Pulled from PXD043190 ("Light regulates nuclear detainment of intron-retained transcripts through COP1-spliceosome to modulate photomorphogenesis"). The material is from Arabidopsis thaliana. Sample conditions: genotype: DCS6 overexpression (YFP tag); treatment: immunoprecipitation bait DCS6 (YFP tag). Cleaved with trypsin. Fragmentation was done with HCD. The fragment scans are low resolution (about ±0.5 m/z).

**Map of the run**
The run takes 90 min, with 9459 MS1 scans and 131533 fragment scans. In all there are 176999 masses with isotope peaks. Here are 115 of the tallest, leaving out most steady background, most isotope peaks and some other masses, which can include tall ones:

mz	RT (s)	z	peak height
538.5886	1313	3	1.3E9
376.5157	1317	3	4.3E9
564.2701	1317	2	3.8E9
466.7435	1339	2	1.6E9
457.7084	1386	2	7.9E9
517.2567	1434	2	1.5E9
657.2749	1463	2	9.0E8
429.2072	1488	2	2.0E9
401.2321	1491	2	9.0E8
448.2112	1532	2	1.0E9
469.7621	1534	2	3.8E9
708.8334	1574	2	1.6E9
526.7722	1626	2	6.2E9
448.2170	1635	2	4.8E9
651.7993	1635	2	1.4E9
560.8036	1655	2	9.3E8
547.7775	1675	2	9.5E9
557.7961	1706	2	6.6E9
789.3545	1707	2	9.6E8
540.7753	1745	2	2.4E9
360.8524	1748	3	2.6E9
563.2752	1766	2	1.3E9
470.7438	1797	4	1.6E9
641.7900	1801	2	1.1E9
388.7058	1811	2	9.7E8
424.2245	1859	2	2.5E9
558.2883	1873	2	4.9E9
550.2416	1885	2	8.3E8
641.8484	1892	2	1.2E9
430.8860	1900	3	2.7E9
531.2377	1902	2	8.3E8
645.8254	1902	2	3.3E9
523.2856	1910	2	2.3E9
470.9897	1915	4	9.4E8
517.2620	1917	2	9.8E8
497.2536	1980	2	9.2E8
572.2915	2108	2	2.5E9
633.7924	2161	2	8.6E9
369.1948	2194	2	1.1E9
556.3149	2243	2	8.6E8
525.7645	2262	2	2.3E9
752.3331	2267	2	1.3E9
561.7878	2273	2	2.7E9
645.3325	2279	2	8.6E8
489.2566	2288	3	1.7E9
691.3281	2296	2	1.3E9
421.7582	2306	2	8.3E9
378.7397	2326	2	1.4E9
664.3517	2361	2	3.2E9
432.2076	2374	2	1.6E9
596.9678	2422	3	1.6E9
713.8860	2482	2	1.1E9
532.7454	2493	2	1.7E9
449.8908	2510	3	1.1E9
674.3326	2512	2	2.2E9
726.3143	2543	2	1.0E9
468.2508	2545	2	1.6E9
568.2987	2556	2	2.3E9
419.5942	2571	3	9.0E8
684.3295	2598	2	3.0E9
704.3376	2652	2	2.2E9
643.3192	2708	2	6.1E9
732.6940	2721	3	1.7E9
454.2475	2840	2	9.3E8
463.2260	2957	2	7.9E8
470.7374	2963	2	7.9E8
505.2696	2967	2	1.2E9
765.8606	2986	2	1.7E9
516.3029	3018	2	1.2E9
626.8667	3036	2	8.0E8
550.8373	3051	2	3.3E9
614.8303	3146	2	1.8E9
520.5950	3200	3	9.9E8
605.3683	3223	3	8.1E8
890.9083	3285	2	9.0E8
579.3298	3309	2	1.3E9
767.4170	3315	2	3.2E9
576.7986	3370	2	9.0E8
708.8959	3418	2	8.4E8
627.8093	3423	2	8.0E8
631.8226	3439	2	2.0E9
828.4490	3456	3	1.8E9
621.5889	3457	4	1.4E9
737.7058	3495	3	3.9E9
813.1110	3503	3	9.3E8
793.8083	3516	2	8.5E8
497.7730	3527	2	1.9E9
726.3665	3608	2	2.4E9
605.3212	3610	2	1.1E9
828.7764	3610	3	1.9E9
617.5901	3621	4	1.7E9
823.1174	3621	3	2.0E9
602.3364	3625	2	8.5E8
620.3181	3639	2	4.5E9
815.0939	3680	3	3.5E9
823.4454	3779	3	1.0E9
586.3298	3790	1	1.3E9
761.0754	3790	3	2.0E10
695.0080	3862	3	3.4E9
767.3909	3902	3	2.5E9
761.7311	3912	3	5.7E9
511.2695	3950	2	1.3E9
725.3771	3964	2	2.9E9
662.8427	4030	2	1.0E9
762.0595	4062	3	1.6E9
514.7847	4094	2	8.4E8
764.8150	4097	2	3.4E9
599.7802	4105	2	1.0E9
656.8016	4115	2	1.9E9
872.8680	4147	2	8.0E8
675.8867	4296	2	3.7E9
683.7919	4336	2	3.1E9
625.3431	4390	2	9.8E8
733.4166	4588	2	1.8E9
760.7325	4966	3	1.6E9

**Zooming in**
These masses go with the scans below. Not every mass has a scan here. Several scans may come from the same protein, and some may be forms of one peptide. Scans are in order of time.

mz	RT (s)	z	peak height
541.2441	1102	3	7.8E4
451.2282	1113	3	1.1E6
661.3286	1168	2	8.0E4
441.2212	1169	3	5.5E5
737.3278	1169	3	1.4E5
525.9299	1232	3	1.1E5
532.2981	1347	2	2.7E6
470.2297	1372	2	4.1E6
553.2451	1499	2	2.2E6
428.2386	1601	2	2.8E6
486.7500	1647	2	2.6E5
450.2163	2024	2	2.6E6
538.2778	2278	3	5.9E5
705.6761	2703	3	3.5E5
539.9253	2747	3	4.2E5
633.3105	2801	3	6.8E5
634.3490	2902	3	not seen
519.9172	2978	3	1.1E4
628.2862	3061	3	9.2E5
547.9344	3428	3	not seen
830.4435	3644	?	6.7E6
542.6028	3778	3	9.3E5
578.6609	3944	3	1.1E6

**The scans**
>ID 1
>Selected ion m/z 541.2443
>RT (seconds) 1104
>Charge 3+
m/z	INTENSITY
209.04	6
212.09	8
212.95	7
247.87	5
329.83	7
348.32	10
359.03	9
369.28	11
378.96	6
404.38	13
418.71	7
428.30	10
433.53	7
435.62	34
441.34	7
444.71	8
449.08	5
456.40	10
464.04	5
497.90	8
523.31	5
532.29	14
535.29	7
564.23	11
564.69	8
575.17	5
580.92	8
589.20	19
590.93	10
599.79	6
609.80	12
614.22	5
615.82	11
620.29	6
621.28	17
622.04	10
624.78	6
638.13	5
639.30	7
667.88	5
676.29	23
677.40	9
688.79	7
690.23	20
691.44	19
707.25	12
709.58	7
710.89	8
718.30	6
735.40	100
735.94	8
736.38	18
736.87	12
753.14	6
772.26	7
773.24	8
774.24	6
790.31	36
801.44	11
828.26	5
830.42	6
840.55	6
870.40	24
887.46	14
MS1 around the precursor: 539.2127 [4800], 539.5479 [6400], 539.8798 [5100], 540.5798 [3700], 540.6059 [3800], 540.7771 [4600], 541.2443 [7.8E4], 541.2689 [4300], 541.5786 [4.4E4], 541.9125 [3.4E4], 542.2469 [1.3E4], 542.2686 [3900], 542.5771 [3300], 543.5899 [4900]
Assignments: 404.38 is y3, 532.29 is y4, 589.20 is y5, 676.29 is y6, 790.31 is y7, 887.46 is y8, 564.23 is b4, 621.28 is b5, 735.40 is b6, 609.80 is b11++, 718.30 is b6-NH3, 677.40 is y6 isotope
Best candidate: DRYEGNPNSGQQEK
ID confidence: high, 99%
Source protein: AP-3 complex subunit delta (DELTA-ADR, Q9C744)

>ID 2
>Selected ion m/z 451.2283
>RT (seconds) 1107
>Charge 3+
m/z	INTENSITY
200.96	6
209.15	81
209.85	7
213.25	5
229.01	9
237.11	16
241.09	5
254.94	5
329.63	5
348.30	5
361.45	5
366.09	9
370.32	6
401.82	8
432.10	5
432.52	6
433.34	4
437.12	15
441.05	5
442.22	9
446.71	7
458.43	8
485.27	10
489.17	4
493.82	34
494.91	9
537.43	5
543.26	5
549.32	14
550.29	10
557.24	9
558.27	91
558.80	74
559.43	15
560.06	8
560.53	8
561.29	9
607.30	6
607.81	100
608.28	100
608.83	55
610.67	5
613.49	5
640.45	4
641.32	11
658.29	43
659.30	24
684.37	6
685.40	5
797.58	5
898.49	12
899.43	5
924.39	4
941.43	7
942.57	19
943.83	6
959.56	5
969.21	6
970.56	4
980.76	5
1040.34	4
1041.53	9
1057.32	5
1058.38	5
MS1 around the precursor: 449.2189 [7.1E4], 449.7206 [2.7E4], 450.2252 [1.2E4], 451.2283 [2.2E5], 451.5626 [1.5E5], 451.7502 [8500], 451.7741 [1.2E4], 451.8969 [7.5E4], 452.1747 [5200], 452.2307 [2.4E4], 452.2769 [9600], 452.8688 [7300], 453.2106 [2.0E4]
Assignments: 432.10 is y4, 561.29 is y5, 658.29 is y6, 458.43 is y8++, 493.82 is y9++, 558.27 is y10++, 607.81 is y11++, 237.11 is b2, 366.09 is b3, 437.12 is b4, 543.26 is y5-H2O, 641.32 is y6-NH3, 898.49 is y8-NH3, 549.32 is y10-H2O++, 209.15 is a2, 659.30 is y6 isotope, 899.43 is y8-NH3 isotope
Best candidate: HVEATRPEAADR
ID confidence: high, 99%
Source protein: Peroxisomal membrane protein 11B (PEX11B, Q9STY0)

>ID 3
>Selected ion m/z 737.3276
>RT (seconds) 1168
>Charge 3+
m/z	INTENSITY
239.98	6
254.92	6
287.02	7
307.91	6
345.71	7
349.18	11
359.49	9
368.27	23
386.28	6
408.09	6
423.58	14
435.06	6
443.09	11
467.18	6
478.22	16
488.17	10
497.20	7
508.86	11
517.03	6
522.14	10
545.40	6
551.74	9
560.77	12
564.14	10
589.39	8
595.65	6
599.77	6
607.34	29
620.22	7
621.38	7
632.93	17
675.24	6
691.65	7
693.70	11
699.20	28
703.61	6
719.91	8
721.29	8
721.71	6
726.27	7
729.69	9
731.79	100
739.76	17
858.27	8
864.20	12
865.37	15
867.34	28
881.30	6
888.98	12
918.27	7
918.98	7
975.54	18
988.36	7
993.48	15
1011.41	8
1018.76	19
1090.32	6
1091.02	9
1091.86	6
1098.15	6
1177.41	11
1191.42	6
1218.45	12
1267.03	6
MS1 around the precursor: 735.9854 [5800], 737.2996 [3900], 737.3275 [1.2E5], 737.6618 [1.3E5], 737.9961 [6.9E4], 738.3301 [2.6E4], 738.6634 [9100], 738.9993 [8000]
Assignments: 349.18 is y3, 478.22 is y4, 607.34 is y5, 864.20 is y7, 560.77 is y9++, 1177.41 is y10, 589.39 is y10++, 632.93 is y11++, 699.20 is y18+++, 435.06 is b3, 564.14 is b4, 1090.32 is b10, 1218.45 is b11, 867.34 is b15++, 1018.76 is b18++, 551.74 is y9-H2O++, 368.27 is b6++ or y6++, 858.27 is b15-NH3++ or b15-H2O++
Best candidate: DRYEGNPNSGQQEKEESSR
ID confidence: high, 99%
Source protein: AP-3 complex subunit delta (DELTA-ADR, Q9C744)

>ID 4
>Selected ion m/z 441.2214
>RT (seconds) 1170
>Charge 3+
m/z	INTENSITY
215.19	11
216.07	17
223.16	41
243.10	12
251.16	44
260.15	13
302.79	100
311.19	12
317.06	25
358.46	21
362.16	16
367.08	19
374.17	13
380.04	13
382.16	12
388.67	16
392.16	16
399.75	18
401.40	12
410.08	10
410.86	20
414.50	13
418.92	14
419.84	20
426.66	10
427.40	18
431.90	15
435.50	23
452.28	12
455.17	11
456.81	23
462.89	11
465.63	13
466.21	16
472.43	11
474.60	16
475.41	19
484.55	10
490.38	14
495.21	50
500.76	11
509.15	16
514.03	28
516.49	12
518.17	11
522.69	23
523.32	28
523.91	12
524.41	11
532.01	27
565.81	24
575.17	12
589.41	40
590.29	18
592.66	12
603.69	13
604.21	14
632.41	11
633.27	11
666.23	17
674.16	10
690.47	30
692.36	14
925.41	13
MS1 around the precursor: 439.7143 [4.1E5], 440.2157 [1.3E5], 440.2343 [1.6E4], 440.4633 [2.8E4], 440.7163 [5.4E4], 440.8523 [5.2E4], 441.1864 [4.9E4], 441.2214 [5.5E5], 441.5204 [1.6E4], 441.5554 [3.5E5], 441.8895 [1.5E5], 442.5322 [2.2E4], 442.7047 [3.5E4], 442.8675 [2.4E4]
Assignments: 260.15 is y2, 374.17 is y3, 589.41 is y5, 690.47 is y6, 414.50 is y7++, 251.16 is b2, 495.21 is b4, 632.41 is b5, 410.86 is b7++, 532.01 is b9++, 223.16 is a2, 317.06 is b5++ or b8+++, 435.50 is precursor-H2O+++, 590.29 is y5 isotope
Best candidate: HLEDHTSQNLK
ID confidence: high, 99%
Source protein: hypothetical protein (AT9943_LOCUS8918, A0A7G2ECF9)

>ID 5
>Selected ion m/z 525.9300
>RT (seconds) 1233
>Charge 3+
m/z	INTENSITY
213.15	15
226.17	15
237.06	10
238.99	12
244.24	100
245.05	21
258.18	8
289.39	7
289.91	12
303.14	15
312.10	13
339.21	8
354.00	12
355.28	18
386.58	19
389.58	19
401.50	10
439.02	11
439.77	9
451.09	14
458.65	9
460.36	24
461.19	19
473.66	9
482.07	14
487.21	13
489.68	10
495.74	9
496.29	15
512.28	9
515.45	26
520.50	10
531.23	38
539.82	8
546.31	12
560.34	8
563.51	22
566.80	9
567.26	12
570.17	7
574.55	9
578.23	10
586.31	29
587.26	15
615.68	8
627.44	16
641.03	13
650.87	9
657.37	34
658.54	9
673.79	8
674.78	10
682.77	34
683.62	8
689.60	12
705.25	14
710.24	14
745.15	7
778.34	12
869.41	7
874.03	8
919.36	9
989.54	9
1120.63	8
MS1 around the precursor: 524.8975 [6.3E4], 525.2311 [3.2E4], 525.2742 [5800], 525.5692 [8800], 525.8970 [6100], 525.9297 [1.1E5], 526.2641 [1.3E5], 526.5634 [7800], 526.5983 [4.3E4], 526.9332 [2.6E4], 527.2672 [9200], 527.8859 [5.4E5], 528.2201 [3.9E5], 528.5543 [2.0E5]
Assignments: 244.24 is y2, 258.18 is y5++, 586.31 is y6, 657.37 is y7, 563.51 is y11++, 682.77 is y13++, 213.15 is b2, 919.36 is b8, 460.36 is b8++, 495.74 is b9++, 531.23 is b10++, 567.26 is b11++, 560.34 is a5, 226.17 is y2-H2O or b4++, 587.26 is y6 isotope, 658.54 is y7 isotope
Best candidate: IVHTHDSEAAAAEPK
ID confidence: high, 99%
Source protein: CRS2-associated factor 1, chloroplastic (At2g20020, Q9SL79)

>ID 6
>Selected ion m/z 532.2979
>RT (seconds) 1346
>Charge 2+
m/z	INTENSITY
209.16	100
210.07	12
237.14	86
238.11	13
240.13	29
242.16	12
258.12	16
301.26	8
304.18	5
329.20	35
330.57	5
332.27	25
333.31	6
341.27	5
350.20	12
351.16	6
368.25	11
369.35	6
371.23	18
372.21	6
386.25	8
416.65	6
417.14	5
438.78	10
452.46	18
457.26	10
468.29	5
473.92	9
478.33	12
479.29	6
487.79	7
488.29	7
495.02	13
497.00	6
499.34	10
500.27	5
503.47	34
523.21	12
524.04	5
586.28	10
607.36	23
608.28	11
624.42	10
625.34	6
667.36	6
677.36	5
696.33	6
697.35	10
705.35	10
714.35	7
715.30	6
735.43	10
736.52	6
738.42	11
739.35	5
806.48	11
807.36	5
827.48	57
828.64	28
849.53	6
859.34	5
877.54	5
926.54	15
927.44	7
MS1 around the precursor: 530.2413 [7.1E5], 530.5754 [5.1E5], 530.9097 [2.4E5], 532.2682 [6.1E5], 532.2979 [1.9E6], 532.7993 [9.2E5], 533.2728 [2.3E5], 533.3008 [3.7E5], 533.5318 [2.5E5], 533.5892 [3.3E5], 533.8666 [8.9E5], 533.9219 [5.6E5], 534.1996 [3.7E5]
Assignments: 329.20 is y4, 457.26 is y5, 586.28 is y6, 714.35 is y7, 827.48 is y8, 926.54 is y9, 237.14 is b2, 350.20 is b3, 478.33 is b4, 607.36 is b5, 735.43 is b6, 368.25 is b6++, 452.46 is b8++, 696.33 is y7-H2O, 697.35 is y7-NH3, 332.27 is b3-H2O, 209.16 is a2, 523.21 is precursor-H2O++, 608.28 is b5 isotope, 828.64 is y8 isotope, 927.44 is y9 isotope
Best candidate: HVLQEKPAAA
ID confidence: high, 99%
Source protein: NAD(P)-binding Rossmann-fold superfamily protein (At3g20790, A0A384L043)

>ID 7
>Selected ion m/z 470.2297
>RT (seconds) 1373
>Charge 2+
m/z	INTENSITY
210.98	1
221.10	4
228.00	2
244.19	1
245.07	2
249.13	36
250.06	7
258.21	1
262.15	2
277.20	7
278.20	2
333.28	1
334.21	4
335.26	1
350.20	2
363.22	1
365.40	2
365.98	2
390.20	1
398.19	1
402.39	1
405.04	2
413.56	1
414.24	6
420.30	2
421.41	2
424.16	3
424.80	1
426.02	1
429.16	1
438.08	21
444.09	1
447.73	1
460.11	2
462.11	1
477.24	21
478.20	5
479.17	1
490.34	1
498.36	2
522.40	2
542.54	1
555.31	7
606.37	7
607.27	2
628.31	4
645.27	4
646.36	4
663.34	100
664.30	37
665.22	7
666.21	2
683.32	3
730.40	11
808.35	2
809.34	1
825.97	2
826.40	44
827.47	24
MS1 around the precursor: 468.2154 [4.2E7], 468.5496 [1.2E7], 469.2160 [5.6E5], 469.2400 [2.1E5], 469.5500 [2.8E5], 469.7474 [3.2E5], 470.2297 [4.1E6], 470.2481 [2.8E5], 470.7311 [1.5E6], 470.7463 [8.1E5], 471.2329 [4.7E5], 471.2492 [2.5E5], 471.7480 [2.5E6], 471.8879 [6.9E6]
Assignments: 477.24 is y5, 606.37 is y6, 663.34 is y7, 826.40 is y8, 277.20 is b2, 334.21 is b3, 245.07 is y2-NH3, 645.27 is y7-H2O, 249.13 is a2, 478.20 is y5 isotope, 607.27 is y6 isotope, 664.30 is y7 isotope, 827.47 is y8 isotope
Best candidate: IYGEGGTSR
ID confidence: high, 99%
Source protein: NAD(P)-binding Rossmann-fold superfamily protein (At3g20790, A0A384L043)

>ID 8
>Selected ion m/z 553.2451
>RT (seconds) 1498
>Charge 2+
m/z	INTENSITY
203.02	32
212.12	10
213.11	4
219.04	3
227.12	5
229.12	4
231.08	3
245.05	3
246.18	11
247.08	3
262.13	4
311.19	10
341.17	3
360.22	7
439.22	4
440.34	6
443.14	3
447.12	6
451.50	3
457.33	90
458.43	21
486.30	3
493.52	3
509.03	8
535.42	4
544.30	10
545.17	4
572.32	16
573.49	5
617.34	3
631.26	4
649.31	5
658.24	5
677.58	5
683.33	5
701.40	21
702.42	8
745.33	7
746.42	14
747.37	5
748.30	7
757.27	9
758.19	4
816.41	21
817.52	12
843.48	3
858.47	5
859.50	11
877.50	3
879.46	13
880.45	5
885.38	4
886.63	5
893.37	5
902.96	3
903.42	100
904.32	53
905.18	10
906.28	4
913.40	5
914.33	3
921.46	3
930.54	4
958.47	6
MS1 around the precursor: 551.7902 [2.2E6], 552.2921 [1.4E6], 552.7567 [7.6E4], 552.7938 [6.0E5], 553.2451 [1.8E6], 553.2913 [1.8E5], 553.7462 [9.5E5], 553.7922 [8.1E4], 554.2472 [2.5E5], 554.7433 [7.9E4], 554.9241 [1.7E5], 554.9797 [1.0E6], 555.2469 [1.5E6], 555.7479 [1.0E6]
Assignments: 246.18 is y2, 360.22 is y3, 457.33 is y4, 572.32 is y5, 701.40 is y6, 816.41 is y7, 903.42 is y8, 203.02 is b2, 649.31 is b6, 746.42 is b7, 440.34 is y4-NH3, 683.33 is y6-H2O, 885.38 is y8-H2O, 631.26 is b6-H2O, 262.13 is a3, 544.30 is precursor-H2O++, 458.43 is y4 isotope, 573.49 is y5 isotope, 702.42 is y6 isotope, 747.37 is b7 isotope, 817.52 is y7 isotope, 904.32 is y8 isotope
Best candidate: AMSDEDPNVK
ID confidence: high, 99%
Source protein: AP-3 complex subunit delta (DELTA-ADR, Q9C744)

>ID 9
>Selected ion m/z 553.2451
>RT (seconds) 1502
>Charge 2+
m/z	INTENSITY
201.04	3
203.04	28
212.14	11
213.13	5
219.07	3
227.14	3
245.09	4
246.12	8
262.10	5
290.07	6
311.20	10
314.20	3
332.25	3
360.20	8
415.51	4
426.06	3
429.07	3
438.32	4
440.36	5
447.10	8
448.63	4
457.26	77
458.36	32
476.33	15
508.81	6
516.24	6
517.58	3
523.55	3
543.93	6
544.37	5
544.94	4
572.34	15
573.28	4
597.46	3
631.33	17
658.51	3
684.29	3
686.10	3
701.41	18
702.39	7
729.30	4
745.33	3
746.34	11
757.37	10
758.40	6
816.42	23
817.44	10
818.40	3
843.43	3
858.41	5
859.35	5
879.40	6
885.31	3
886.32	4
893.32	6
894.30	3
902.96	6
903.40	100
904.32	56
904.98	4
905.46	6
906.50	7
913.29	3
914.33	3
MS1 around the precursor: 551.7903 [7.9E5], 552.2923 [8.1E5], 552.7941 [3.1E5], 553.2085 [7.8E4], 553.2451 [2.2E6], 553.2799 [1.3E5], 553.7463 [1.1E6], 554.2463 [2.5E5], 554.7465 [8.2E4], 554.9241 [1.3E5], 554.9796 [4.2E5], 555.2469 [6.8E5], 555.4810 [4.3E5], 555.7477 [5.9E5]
Same precursor as scan 8 and at about the same time. The peaks in common include scan 8's b7, y2, y3, y4, y5, y6, y7 and y8.
Assignments: 246.12 is y2, 360.20 is y3, 457.26 is y4, 572.34 is y5, 701.41 is y6, 816.42 is y7, 903.40 is y8, 203.04 is b2, 290.07 is b3, 746.34 is b7, 684.29 is y6-NH3, 885.31 is y8-H2O, 886.32 is y8-NH3, 516.24 is b5-H2O, 631.33 is b6-H2O, 262.10 is a3, 458.36 is y4 isotope, 573.28 is y5 isotope, 702.39 is y6 isotope, 817.44 is y7 isotope, 904.32 is y8 isotope
Best candidate: AMSDEDPNVK
ID confidence: high, 99%
Source protein: AP-3 complex subunit delta (DELTA-ADR, Q9C744)

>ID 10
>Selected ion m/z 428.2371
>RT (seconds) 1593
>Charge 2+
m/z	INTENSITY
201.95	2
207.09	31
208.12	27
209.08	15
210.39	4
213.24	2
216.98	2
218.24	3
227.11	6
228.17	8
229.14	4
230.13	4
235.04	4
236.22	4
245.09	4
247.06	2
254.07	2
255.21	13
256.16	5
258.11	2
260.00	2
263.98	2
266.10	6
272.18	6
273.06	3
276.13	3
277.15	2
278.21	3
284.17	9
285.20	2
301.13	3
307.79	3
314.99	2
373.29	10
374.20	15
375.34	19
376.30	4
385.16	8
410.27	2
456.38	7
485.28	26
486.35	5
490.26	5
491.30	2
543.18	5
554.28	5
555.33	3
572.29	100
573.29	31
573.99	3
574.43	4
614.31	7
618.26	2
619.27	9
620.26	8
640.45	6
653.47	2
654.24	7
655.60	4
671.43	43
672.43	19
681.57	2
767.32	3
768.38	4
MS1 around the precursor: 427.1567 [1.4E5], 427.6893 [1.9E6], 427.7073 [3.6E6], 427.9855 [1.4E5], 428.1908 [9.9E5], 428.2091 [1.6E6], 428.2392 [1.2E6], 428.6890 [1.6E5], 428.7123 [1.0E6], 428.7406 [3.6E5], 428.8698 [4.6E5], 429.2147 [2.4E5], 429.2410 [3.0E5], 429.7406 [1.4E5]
Assignments: 272.18 is y2, 572.29 is y6, 671.43 is y7, 768.38 is y8, 284.17 is b3, 255.21 is y2-NH3, 554.28 is y6-H2O, 266.10 is b3-H2O, 485.28 is y5 or b6, 573.29 is y6 isotope, 672.43 is y7 isotope
Best candidate: SPVSGGVPR
ID confidence: high, 99%
Source protein: ATP-dependent helicase BRM (BRM, Q6EVK6)

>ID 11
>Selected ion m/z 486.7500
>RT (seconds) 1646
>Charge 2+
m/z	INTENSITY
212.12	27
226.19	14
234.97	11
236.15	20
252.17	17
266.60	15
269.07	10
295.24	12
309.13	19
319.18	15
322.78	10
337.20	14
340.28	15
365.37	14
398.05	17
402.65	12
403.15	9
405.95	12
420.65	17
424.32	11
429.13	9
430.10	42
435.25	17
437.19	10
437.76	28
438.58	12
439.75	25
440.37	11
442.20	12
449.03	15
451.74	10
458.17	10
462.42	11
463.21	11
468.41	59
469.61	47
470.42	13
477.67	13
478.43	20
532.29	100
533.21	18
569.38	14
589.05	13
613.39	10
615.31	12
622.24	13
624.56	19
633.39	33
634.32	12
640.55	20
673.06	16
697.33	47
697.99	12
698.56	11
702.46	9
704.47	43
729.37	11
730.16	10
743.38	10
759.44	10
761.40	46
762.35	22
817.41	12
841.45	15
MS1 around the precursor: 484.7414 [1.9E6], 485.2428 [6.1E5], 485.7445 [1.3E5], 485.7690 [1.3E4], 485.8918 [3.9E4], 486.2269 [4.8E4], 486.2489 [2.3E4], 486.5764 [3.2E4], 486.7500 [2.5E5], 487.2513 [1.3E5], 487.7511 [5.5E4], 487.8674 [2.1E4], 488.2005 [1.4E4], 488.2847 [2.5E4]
Assignments: 435.25 is y3, 532.29 is y4, 633.39 is y5, 704.47 is y6, 761.40 is y7, 430.10 is y8++, 212.12 is b2, 269.07 is b3, 615.31 is y5-H2O, 743.38 is y7-H2O, 841.45 is y8-NH3, 252.17 is b3-NH3, 477.67 is precursor-H2O++, 533.21 is y4 isotope, 634.32 is y5 isotope, 762.35 is y7 isotope
Best candidate: NPGATPM[+15.9949]IR
ID confidence: high, 99%
Source protein: Peroxisomal membrane protein 11B (PEX11B, Q9STY0)

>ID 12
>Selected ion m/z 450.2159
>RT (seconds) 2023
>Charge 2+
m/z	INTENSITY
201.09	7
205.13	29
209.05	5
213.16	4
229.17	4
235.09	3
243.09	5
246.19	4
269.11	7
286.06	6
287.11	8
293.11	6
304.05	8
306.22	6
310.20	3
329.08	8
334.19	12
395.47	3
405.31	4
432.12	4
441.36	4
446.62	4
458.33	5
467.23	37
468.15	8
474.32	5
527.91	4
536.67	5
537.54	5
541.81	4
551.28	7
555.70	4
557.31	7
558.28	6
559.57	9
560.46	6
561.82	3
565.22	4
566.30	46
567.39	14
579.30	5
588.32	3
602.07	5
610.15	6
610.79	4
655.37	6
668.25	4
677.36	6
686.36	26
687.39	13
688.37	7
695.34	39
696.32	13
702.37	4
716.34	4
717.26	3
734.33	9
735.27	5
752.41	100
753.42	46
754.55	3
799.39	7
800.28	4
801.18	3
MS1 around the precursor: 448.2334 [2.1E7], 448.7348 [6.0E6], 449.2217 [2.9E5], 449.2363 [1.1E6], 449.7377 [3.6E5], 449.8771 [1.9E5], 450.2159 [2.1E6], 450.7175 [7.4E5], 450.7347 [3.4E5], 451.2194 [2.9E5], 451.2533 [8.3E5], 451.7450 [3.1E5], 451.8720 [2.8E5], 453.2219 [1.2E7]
Assignments: 467.23 is y3, 566.30 is y4, 695.34 is y5, 752.41 is y6, 205.13 is b2, 334.19 is b3, 287.11 is y2-NH3, 677.36 is y5-H2O, 734.33 is y6-H2O, 306.22 is a3, 468.15 is y3 isotope, 567.39 is y4 isotope, 696.32 is y5 isotope, 753.42 is y6 isotope
Best candidate: FGEVYER
ID confidence: high, 99%
Source protein: Trihelix transcription factor ENAP2 (ENAP2, Q9FFG0)

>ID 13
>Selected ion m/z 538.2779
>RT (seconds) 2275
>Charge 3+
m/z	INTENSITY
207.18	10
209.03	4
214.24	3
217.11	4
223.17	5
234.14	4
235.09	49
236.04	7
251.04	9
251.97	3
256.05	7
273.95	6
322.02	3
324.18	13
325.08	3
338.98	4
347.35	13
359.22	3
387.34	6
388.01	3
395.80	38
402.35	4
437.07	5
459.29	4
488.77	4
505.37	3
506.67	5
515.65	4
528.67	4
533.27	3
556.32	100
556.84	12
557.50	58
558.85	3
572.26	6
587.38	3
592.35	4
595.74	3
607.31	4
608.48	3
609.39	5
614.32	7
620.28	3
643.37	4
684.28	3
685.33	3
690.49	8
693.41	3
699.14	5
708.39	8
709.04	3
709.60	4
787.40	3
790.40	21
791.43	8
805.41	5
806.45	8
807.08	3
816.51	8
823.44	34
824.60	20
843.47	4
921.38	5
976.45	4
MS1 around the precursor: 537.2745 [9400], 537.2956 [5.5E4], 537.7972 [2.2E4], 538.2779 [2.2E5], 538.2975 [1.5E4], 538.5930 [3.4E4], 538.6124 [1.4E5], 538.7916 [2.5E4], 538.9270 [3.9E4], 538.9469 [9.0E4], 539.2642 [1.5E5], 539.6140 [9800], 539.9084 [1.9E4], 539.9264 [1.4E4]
Assignments: 402.35 is y3, 459.29 is y4, 556.32 is y5, 693.41 is y6, 347.35 is y6++, 790.40 is y7, 395.80 is y7++, 976.45 is y9, 488.77 is y9++, 217.11 is b2, 708.39 is b7, 823.44 is b8, 805.41 is b8-H2O, 791.43 is y7 isotope, 824.60 is b8 isotope
Best candidate: DTGILHADPHPGNLR
ID confidence: high, 99%
Source protein: hypothetical protein (AT9943_LOCUS8918, A0A7G2ECF9)

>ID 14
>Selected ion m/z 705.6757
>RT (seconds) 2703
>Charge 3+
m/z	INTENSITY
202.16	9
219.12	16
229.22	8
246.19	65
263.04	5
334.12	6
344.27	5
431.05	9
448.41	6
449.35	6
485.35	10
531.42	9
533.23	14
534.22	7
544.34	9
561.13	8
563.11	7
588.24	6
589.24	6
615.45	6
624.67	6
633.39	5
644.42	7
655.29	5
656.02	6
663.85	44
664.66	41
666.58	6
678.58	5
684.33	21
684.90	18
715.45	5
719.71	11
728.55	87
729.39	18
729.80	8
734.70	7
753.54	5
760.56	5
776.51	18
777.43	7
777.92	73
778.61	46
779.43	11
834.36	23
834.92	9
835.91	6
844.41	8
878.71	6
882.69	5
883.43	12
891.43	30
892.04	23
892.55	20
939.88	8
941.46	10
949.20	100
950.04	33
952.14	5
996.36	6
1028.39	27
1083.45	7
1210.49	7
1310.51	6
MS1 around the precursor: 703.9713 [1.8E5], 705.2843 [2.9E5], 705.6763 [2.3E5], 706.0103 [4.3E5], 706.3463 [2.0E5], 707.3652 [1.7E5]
Assignments: 246.19 is y2, 531.42 is y5, 644.42 is y6, 715.45 is y7, 844.41 is y8, 615.45 is y11++, 663.85 is y12++, 728.55 is y13++, 777.92 is y14++, 834.36 is y15++, 891.43 is y16++, 949.20 is y17++, 219.12 is b2, 334.12 is b3, 561.13 is b5, 229.22 is y2-NH3, 941.46 is y9-H2O, 431.05 is b4-NH3, 544.34 is b5-NH3, 533.23 is a5
Best candidate: AM[+15.9949]DNLVEPNRDEALAVDAR
ID confidence: high, 99%
Source protein: DNA topoisomerase 3-beta (At2g32000, F4ISQ7)

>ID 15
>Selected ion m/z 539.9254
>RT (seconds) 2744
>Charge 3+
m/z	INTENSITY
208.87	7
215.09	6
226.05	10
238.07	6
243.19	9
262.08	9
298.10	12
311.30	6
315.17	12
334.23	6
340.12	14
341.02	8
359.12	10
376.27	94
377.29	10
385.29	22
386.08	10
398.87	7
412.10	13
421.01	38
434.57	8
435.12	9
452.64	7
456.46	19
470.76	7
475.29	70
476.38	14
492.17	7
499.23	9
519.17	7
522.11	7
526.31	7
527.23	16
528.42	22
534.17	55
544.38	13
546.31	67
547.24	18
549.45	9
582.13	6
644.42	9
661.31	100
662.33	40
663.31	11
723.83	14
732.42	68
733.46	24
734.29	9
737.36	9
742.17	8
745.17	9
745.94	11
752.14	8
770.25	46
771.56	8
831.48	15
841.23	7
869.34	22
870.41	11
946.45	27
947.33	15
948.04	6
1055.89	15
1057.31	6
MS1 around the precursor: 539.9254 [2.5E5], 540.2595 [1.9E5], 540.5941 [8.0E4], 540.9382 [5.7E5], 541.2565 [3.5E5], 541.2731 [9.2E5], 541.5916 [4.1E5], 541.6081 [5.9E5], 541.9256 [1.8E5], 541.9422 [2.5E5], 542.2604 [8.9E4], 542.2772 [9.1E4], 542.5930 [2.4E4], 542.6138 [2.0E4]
Assignments: 262.08 is y2, 376.27 is y3, 475.29 is y4, 238.07 is y4++, 546.31 is y5, 661.31 is y6, 732.42 is y7, 831.48 is y8, 946.45 is y9, 421.01 is y11+++, 243.19 is b2, 544.38 is b4, 226.05 is b2-NH3, 340.12 is b3-H2O, 526.31 is b4-H2O, 527.23 is b4-NH3, 215.09 is a2, 359.12 is y10+++ or y3-NH3, 644.42 is y6-NH3 or a5, 534.17 is precursor-H2O+++, 377.29 is y3 isotope, 476.38 is y4 isotope, 547.24 is y5 isotope, 662.33 is y6 isotope, 733.46 is y7 isotope, 947.33 is y9 isotope
Best candidate: QNDWKDVADAVNSR
ID confidence: high, 99%
Source protein: Trihelix transcription factor ENAP2 (ENAP2, Q9FFG0)

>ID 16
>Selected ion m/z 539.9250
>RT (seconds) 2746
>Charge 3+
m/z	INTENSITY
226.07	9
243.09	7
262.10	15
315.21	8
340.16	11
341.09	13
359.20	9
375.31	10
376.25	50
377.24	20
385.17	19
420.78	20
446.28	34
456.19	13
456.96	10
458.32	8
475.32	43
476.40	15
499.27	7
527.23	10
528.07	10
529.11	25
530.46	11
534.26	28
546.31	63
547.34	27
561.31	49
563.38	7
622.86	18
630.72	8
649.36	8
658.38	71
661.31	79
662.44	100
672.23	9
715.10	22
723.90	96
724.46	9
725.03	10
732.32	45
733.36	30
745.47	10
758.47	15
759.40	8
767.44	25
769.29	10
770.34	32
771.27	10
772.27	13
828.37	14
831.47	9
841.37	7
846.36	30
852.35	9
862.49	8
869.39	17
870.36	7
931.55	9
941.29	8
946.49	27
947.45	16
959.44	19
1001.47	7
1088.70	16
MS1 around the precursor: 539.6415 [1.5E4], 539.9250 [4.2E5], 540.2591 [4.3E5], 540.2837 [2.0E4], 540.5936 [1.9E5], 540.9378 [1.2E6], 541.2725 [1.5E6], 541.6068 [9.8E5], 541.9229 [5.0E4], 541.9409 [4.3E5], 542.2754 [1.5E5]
Same precursor as scan 15 and at about the same time. The peaks in common include that scan's y2, y3, y4, y5, y6, y7, y8 and y9.
Assignments: 262.10 is y2, 376.25 is y3, 475.32 is y4, 546.31 is y5, 661.31 is y6, 732.32 is y7, 831.47 is y8, 946.49 is y9, 630.72 is y11++, 745.47 is y13++, 243.09 is b2, 672.23 is b5, 458.32 is y4-NH3, 226.07 is b2-NH3, 340.16 is b3-H2O, 341.09 is b3-NH3, 527.23 is b4-NH3, 769.29 is b6-H2O, 770.34 is b6-NH3, 563.38 is b10-H2O++, 359.20 is y3-NH3 or y10+++, 534.26 is precursor-H2O+++, 476.40 is y4 isotope, 547.34 is y5 isotope, 771.27 is b6-NH3 isotope, 947.45 is y9 isotope
Best candidate: QNDWKDVADAVNSR
ID confidence: high, 99%
Source protein: Trihelix transcription factor ENAP2 (ENAP2, Q9FFG0)

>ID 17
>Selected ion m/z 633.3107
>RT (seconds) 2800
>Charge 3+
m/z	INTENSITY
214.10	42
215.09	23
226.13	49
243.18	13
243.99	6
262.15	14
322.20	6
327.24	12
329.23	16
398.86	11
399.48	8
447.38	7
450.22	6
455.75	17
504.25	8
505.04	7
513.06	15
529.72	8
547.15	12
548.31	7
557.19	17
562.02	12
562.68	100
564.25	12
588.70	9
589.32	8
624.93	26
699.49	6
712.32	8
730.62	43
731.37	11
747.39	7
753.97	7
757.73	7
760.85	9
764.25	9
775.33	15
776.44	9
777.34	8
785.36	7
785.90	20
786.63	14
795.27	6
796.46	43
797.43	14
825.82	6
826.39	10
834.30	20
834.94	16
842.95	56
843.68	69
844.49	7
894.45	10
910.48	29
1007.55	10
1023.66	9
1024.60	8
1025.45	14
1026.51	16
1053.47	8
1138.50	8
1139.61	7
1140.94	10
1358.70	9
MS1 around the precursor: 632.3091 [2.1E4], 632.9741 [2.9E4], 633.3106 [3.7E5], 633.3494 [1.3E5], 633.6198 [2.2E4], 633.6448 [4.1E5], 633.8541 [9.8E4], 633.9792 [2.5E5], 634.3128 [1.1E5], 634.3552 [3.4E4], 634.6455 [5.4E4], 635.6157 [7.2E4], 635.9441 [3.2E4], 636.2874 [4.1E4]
Assignments: 262.15 is y2, 504.25 is y4, 747.39 is y6, 910.48 is y7, 455.75 is y7++, 1025.45 is y8, 513.06 is y8++, 1138.50 is y9, 1358.70 is y11, 730.62 is y12++, 842.95 is y14++, 562.68 is y14+++, 214.10 is b2, 785.36 is y13-H2O++, 624.93 is b11-H2O++
Best candidate: VNPQTGYIDYDKLEDK
ID confidence: high, 99%
Source protein: Serine hydroxymethyltransferase 7 (SHM7, Q84WV0)

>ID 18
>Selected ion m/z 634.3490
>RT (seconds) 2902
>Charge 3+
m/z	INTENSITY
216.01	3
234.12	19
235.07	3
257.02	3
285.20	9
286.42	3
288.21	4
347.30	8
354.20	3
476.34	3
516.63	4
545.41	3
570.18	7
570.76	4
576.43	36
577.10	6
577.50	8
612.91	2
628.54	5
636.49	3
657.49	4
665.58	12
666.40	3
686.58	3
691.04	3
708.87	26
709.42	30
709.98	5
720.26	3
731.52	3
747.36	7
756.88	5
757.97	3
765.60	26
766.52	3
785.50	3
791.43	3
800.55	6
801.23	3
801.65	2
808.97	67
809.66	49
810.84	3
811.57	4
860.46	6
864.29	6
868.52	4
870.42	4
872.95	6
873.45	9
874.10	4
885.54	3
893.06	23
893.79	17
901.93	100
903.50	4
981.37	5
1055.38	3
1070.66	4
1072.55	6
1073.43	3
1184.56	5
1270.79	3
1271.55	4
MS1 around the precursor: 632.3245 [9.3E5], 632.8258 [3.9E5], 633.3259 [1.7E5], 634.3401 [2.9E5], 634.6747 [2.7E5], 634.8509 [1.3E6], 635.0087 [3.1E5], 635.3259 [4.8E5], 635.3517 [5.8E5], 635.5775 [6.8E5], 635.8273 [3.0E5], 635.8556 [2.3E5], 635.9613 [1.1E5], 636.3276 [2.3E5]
Assignments: 234.12 is y2, 347.30 is y3, 476.34 is y4, 747.36 is y7, 860.46 is y8, 1072.55 is y10, 665.58 is y12++, 708.87 is y13++, 765.60 is y14++, 808.97 is y15++, 873.45 is y16++, 901.93 is y17++, 285.20 is b3, 216.01 is y2-H2O, 576.43 is y16-H2O+++, 354.20 is b4-H2O, 1073.43 is y10 isotope
Best candidate: VGQSLSTRPDIIGTEISK
ID confidence: high, 99%
Source protein: hypothetical protein (AT9943_LOCUS8918, A0A7G2ECF9)

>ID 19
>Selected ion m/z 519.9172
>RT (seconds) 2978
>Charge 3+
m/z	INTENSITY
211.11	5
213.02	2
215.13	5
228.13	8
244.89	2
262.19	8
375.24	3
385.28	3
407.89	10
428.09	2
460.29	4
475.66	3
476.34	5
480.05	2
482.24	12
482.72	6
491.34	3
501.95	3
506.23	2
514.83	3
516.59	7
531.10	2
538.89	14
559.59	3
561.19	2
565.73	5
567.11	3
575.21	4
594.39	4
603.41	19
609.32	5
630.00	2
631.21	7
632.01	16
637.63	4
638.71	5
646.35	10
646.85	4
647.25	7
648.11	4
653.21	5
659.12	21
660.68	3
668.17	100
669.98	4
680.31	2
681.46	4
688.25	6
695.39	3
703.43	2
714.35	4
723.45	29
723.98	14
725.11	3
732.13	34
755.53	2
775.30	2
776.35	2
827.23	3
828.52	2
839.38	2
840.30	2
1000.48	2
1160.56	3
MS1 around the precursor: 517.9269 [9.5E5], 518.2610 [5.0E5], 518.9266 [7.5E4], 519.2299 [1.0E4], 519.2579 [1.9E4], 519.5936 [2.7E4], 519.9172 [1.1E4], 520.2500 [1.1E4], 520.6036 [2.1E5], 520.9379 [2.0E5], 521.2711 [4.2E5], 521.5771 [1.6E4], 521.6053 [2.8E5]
Assignments: no ion series assigned
Best candidate: none found

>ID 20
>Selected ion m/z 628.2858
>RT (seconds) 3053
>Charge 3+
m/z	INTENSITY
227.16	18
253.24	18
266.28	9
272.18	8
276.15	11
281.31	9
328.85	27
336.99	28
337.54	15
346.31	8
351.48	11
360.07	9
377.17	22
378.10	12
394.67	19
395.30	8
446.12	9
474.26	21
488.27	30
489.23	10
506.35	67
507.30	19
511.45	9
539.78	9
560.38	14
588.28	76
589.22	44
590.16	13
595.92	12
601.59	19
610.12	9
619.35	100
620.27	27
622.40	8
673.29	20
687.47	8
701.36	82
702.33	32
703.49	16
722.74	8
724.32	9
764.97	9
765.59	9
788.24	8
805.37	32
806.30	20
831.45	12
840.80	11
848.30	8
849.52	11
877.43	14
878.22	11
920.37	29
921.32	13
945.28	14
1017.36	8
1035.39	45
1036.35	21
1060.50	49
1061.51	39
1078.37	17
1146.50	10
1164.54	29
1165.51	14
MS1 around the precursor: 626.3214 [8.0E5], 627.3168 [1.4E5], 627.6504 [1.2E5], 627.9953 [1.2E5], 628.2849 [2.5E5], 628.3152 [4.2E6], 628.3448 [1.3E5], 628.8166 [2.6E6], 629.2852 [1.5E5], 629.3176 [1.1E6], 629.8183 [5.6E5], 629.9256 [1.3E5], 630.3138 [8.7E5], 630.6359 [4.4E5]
Assignments: 276.15 is y2, 377.17 is y3, 506.35 is y4, 619.35 is y5, 805.37 is y6, 920.37 is y7, 1035.39 is y8, 1164.54 is y9, 764.97 is y12++, 877.43 is y15++, 848.30 is b8, 1078.37 is b10, 539.78 is b10++, 1146.50 is y9-H2O, 588.28 is b6-H2O, 701.36 is b7-H2O, 360.07 is b7++ or y3-NH3, 622.40 is precursor-H2O+++, 507.30 is y4 isotope, 620.27 is y5 isotope, 702.33 is b7-H2O isotope, 806.30 is y6 isotope, 921.32 is y7 isotope, 1036.35 is y8 isotope, 1165.51 is y9 isotope
Best candidate: EGPAHNIEDDWLETEK
ID confidence: high, 99%
Source protein: ATP-dependent helicase BRM (BRM, Q6EVK6)

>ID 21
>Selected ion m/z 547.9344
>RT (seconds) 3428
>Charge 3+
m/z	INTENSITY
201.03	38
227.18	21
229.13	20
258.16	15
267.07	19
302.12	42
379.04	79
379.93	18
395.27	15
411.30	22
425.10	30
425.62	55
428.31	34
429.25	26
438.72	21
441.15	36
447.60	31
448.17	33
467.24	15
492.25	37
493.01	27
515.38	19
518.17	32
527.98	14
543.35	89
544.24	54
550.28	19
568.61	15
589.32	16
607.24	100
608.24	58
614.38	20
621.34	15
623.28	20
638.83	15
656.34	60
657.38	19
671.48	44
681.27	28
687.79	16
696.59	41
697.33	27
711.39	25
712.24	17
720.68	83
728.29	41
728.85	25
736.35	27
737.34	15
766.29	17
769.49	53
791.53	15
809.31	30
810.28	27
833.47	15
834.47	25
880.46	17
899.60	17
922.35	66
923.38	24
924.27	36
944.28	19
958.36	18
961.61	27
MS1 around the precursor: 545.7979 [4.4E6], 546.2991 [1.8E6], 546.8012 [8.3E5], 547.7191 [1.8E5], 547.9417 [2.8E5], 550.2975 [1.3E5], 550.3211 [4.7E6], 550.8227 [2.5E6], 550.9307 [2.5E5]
Assignments: 379.04 is y3, 492.25 is y4, 607.24 is y5, 833.47 is y7, 961.61 is y8, 550.28 is y9++, 614.38 is y10++, 447.60 is y11+++, 728.29 is y12++, 302.12 is b3, 681.27 is b6, 809.31 is b7, 922.35 is b8, 518.17 is b9++, 623.28 is b11-H2O++, 379.93 is y3 isotope, 923.38 is b8 isotope
Best candidate: GEDIEHQLIDIGM[+15.9949]R
ID confidence: high, 99%
Source protein: AP-3 complex subunit delta (DELTA-ADR, Q9C744)

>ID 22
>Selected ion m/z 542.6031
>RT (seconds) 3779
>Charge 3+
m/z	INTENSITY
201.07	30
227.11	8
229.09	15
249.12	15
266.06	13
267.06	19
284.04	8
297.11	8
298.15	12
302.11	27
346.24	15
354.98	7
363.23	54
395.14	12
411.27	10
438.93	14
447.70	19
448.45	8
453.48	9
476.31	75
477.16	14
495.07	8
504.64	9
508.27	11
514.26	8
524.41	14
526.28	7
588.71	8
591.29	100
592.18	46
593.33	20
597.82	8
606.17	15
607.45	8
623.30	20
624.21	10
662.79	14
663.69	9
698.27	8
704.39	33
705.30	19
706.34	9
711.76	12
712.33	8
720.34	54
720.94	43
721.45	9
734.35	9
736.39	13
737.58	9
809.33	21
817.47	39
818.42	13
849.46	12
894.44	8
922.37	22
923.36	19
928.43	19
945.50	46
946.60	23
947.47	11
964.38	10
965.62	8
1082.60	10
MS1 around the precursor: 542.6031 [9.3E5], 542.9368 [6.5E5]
Compared with scan 21, the neutral mass is about 15.99 Da lighter. Recurring here: scan 21's b3, b7 and b8. Moved by the same mass: scan 21's y3 to 363.23, y4 to 476.31, y5 to 591.29, y7 to 817.47, y8 to 945.50.
Assignments: 363.23 is y3, 476.31 is y4, 591.29 is y5, 704.39 is y6, 817.47 is y7, 945.50 is y8, 1082.60 is y9, 662.79 is y11++, 720.34 is y12++, 302.11 is b3, 809.33 is b7, 922.37 is b8, 284.04 is b3-H2O, 526.28 is b5-H2O, 623.30 is b11-H2O++, 894.44 is a8, 477.16 is y4 isotope, 592.18 is y5 isotope, 705.30 is y6 isotope, 818.42 is y7 isotope, 946.60 is y8 isotope
Best candidate: GEDIEHQLIDIGMR
ID confidence: high, 99%
Source protein: AP-3 complex subunit delta (DELTA-ADR, Q9C744)

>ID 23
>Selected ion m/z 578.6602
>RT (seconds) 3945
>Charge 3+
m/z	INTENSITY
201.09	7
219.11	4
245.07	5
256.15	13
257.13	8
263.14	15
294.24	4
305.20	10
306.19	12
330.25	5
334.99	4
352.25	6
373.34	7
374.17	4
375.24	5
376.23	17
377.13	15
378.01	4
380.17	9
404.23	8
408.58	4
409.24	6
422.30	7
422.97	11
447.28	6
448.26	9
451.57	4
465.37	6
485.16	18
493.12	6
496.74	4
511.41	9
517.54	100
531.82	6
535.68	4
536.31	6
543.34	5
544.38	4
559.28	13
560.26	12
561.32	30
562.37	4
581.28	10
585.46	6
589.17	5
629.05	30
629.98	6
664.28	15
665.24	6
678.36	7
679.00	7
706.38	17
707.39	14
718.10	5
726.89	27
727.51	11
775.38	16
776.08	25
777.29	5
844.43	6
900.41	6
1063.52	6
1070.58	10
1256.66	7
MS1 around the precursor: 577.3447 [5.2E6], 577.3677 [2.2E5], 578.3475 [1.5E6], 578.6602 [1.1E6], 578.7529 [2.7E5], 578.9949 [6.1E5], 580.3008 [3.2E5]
Assignments: 373.34 is y3, 559.28 is y5, 706.38 is y6, 422.30 is y7++, 900.41 is y8, 1070.58 is y10, 535.68 is y10++, 585.46 is y11++, 1256.66 is y12, 629.05 is y12++, 678.36 is y13++, 726.89 is y14++, 485.16 is y14+++, 775.38 is y15++, 517.54 is y15+++, 664.28 is b7, 256.15 is y2-H2O, 665.24 is b7 isotope
Best candidate: AIPPVSVGLGHFADVVR
ID confidence: high, 99%
Source protein: hypothetical protein (AT9943_LOCUS8918, A0A7G2ECF9)

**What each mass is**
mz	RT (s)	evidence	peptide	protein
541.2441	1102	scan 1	DRYEGNPNSGQQEK	DELTA-ADR
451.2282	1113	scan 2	HVEATRPEAADR	PEX11B
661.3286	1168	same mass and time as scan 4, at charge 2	HLEDHTSQNLK	hypothetical protein (A0A7G2ECF9)
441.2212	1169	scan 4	HLEDHTSQNLK	hypothetical protein (A0A7G2ECF9)
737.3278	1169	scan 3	DRYEGNPNSGQQEKEESSR	DELTA-ADR
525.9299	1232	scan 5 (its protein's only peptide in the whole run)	IVHTHDSEAAAAEPK	At2g20020 (rests on one peptide)
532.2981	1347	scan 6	HVLQEKPAAA	NAD(P)-binding Rossmann-fold superfamily protein (A0A384L043)
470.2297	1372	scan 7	IYGEGGTSR	NAD(P)-binding Rossmann-fold superfamily protein (A0A384L043)
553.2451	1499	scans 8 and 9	AMSDEDPNVK	DELTA-ADR
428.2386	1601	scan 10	SPVSGGVPR	BRM
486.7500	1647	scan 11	NPGATPM[+15.9949]IR	PEX11B
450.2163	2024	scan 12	FGEVYER	ENAP2
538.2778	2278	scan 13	DTGILHADPHPGNLR	hypothetical protein (A0A7G2ECF9)
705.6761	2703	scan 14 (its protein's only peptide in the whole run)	AM[+15.9949]DNLVEPNRDEALAVDAR	At2g32000 (rests on one peptide)
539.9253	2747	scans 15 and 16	QNDWKDVADAVNSR	ENAP2
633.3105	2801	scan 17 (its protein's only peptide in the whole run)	VNPQTGYIDYDKLEDK	SHM7 (rests on one peptide)
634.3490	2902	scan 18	VGQSLSTRPDIIGTEISK	hypothetical protein (A0A7G2ECF9)
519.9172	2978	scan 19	no label	-
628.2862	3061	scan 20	EGPAHNIEDDWLETEK	BRM
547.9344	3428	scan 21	GEDIEHQLIDIGM[+15.9949]R	DELTA-ADR
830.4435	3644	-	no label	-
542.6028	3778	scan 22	GEDIEHQLIDIGMR	DELTA-ADR
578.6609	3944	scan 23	AIPPVSVGLGHFADVVR	hypothetical protein (A0A7G2ECF9)

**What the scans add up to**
- Scans 1, 3, 8, 9, 21 and 22: 4 peptides of AP-3 complex subunit delta (DELTA-ADR, Q9C744). These scans cover residues 341-350, 426-439 and 804-822 of its 869 residues.
- Scans 2 and 11: 2 peptides of Peroxisomal membrane protein 11B (PEX11B, Q9STY0). These scans cover residues 36-47 and 77-85 of its 227 residues.
- Scans 4, 13, 18 and 23: 4 peptides of hypothetical protein (AT9943_LOCUS8918, A0A7G2ECF9). These scans cover residues 35-51, 89-99, 216-233 and 438-452 of its 824 residues.
- Scans 6 and 7: 2 peptides of NAD(P)-binding Rossmann-fold superfamily protein (At3g20790, A0A384L043). These scans cover residues 103-112 and 285-293 of its 355 residues.
- Scans 10 and 20: 2 peptides of ATP-dependent helicase BRM (BRM, Q6EVK6). These scans cover residues 1177-1192 and 2137-2145 of its 2193 residues.
- Scans 12, 15 and 16: 2 peptides of Trihelix transcription factor ENAP2 (ENAP2, Q9FFG0). These scans cover residues 50-63 and 186-192 of its 248 residues.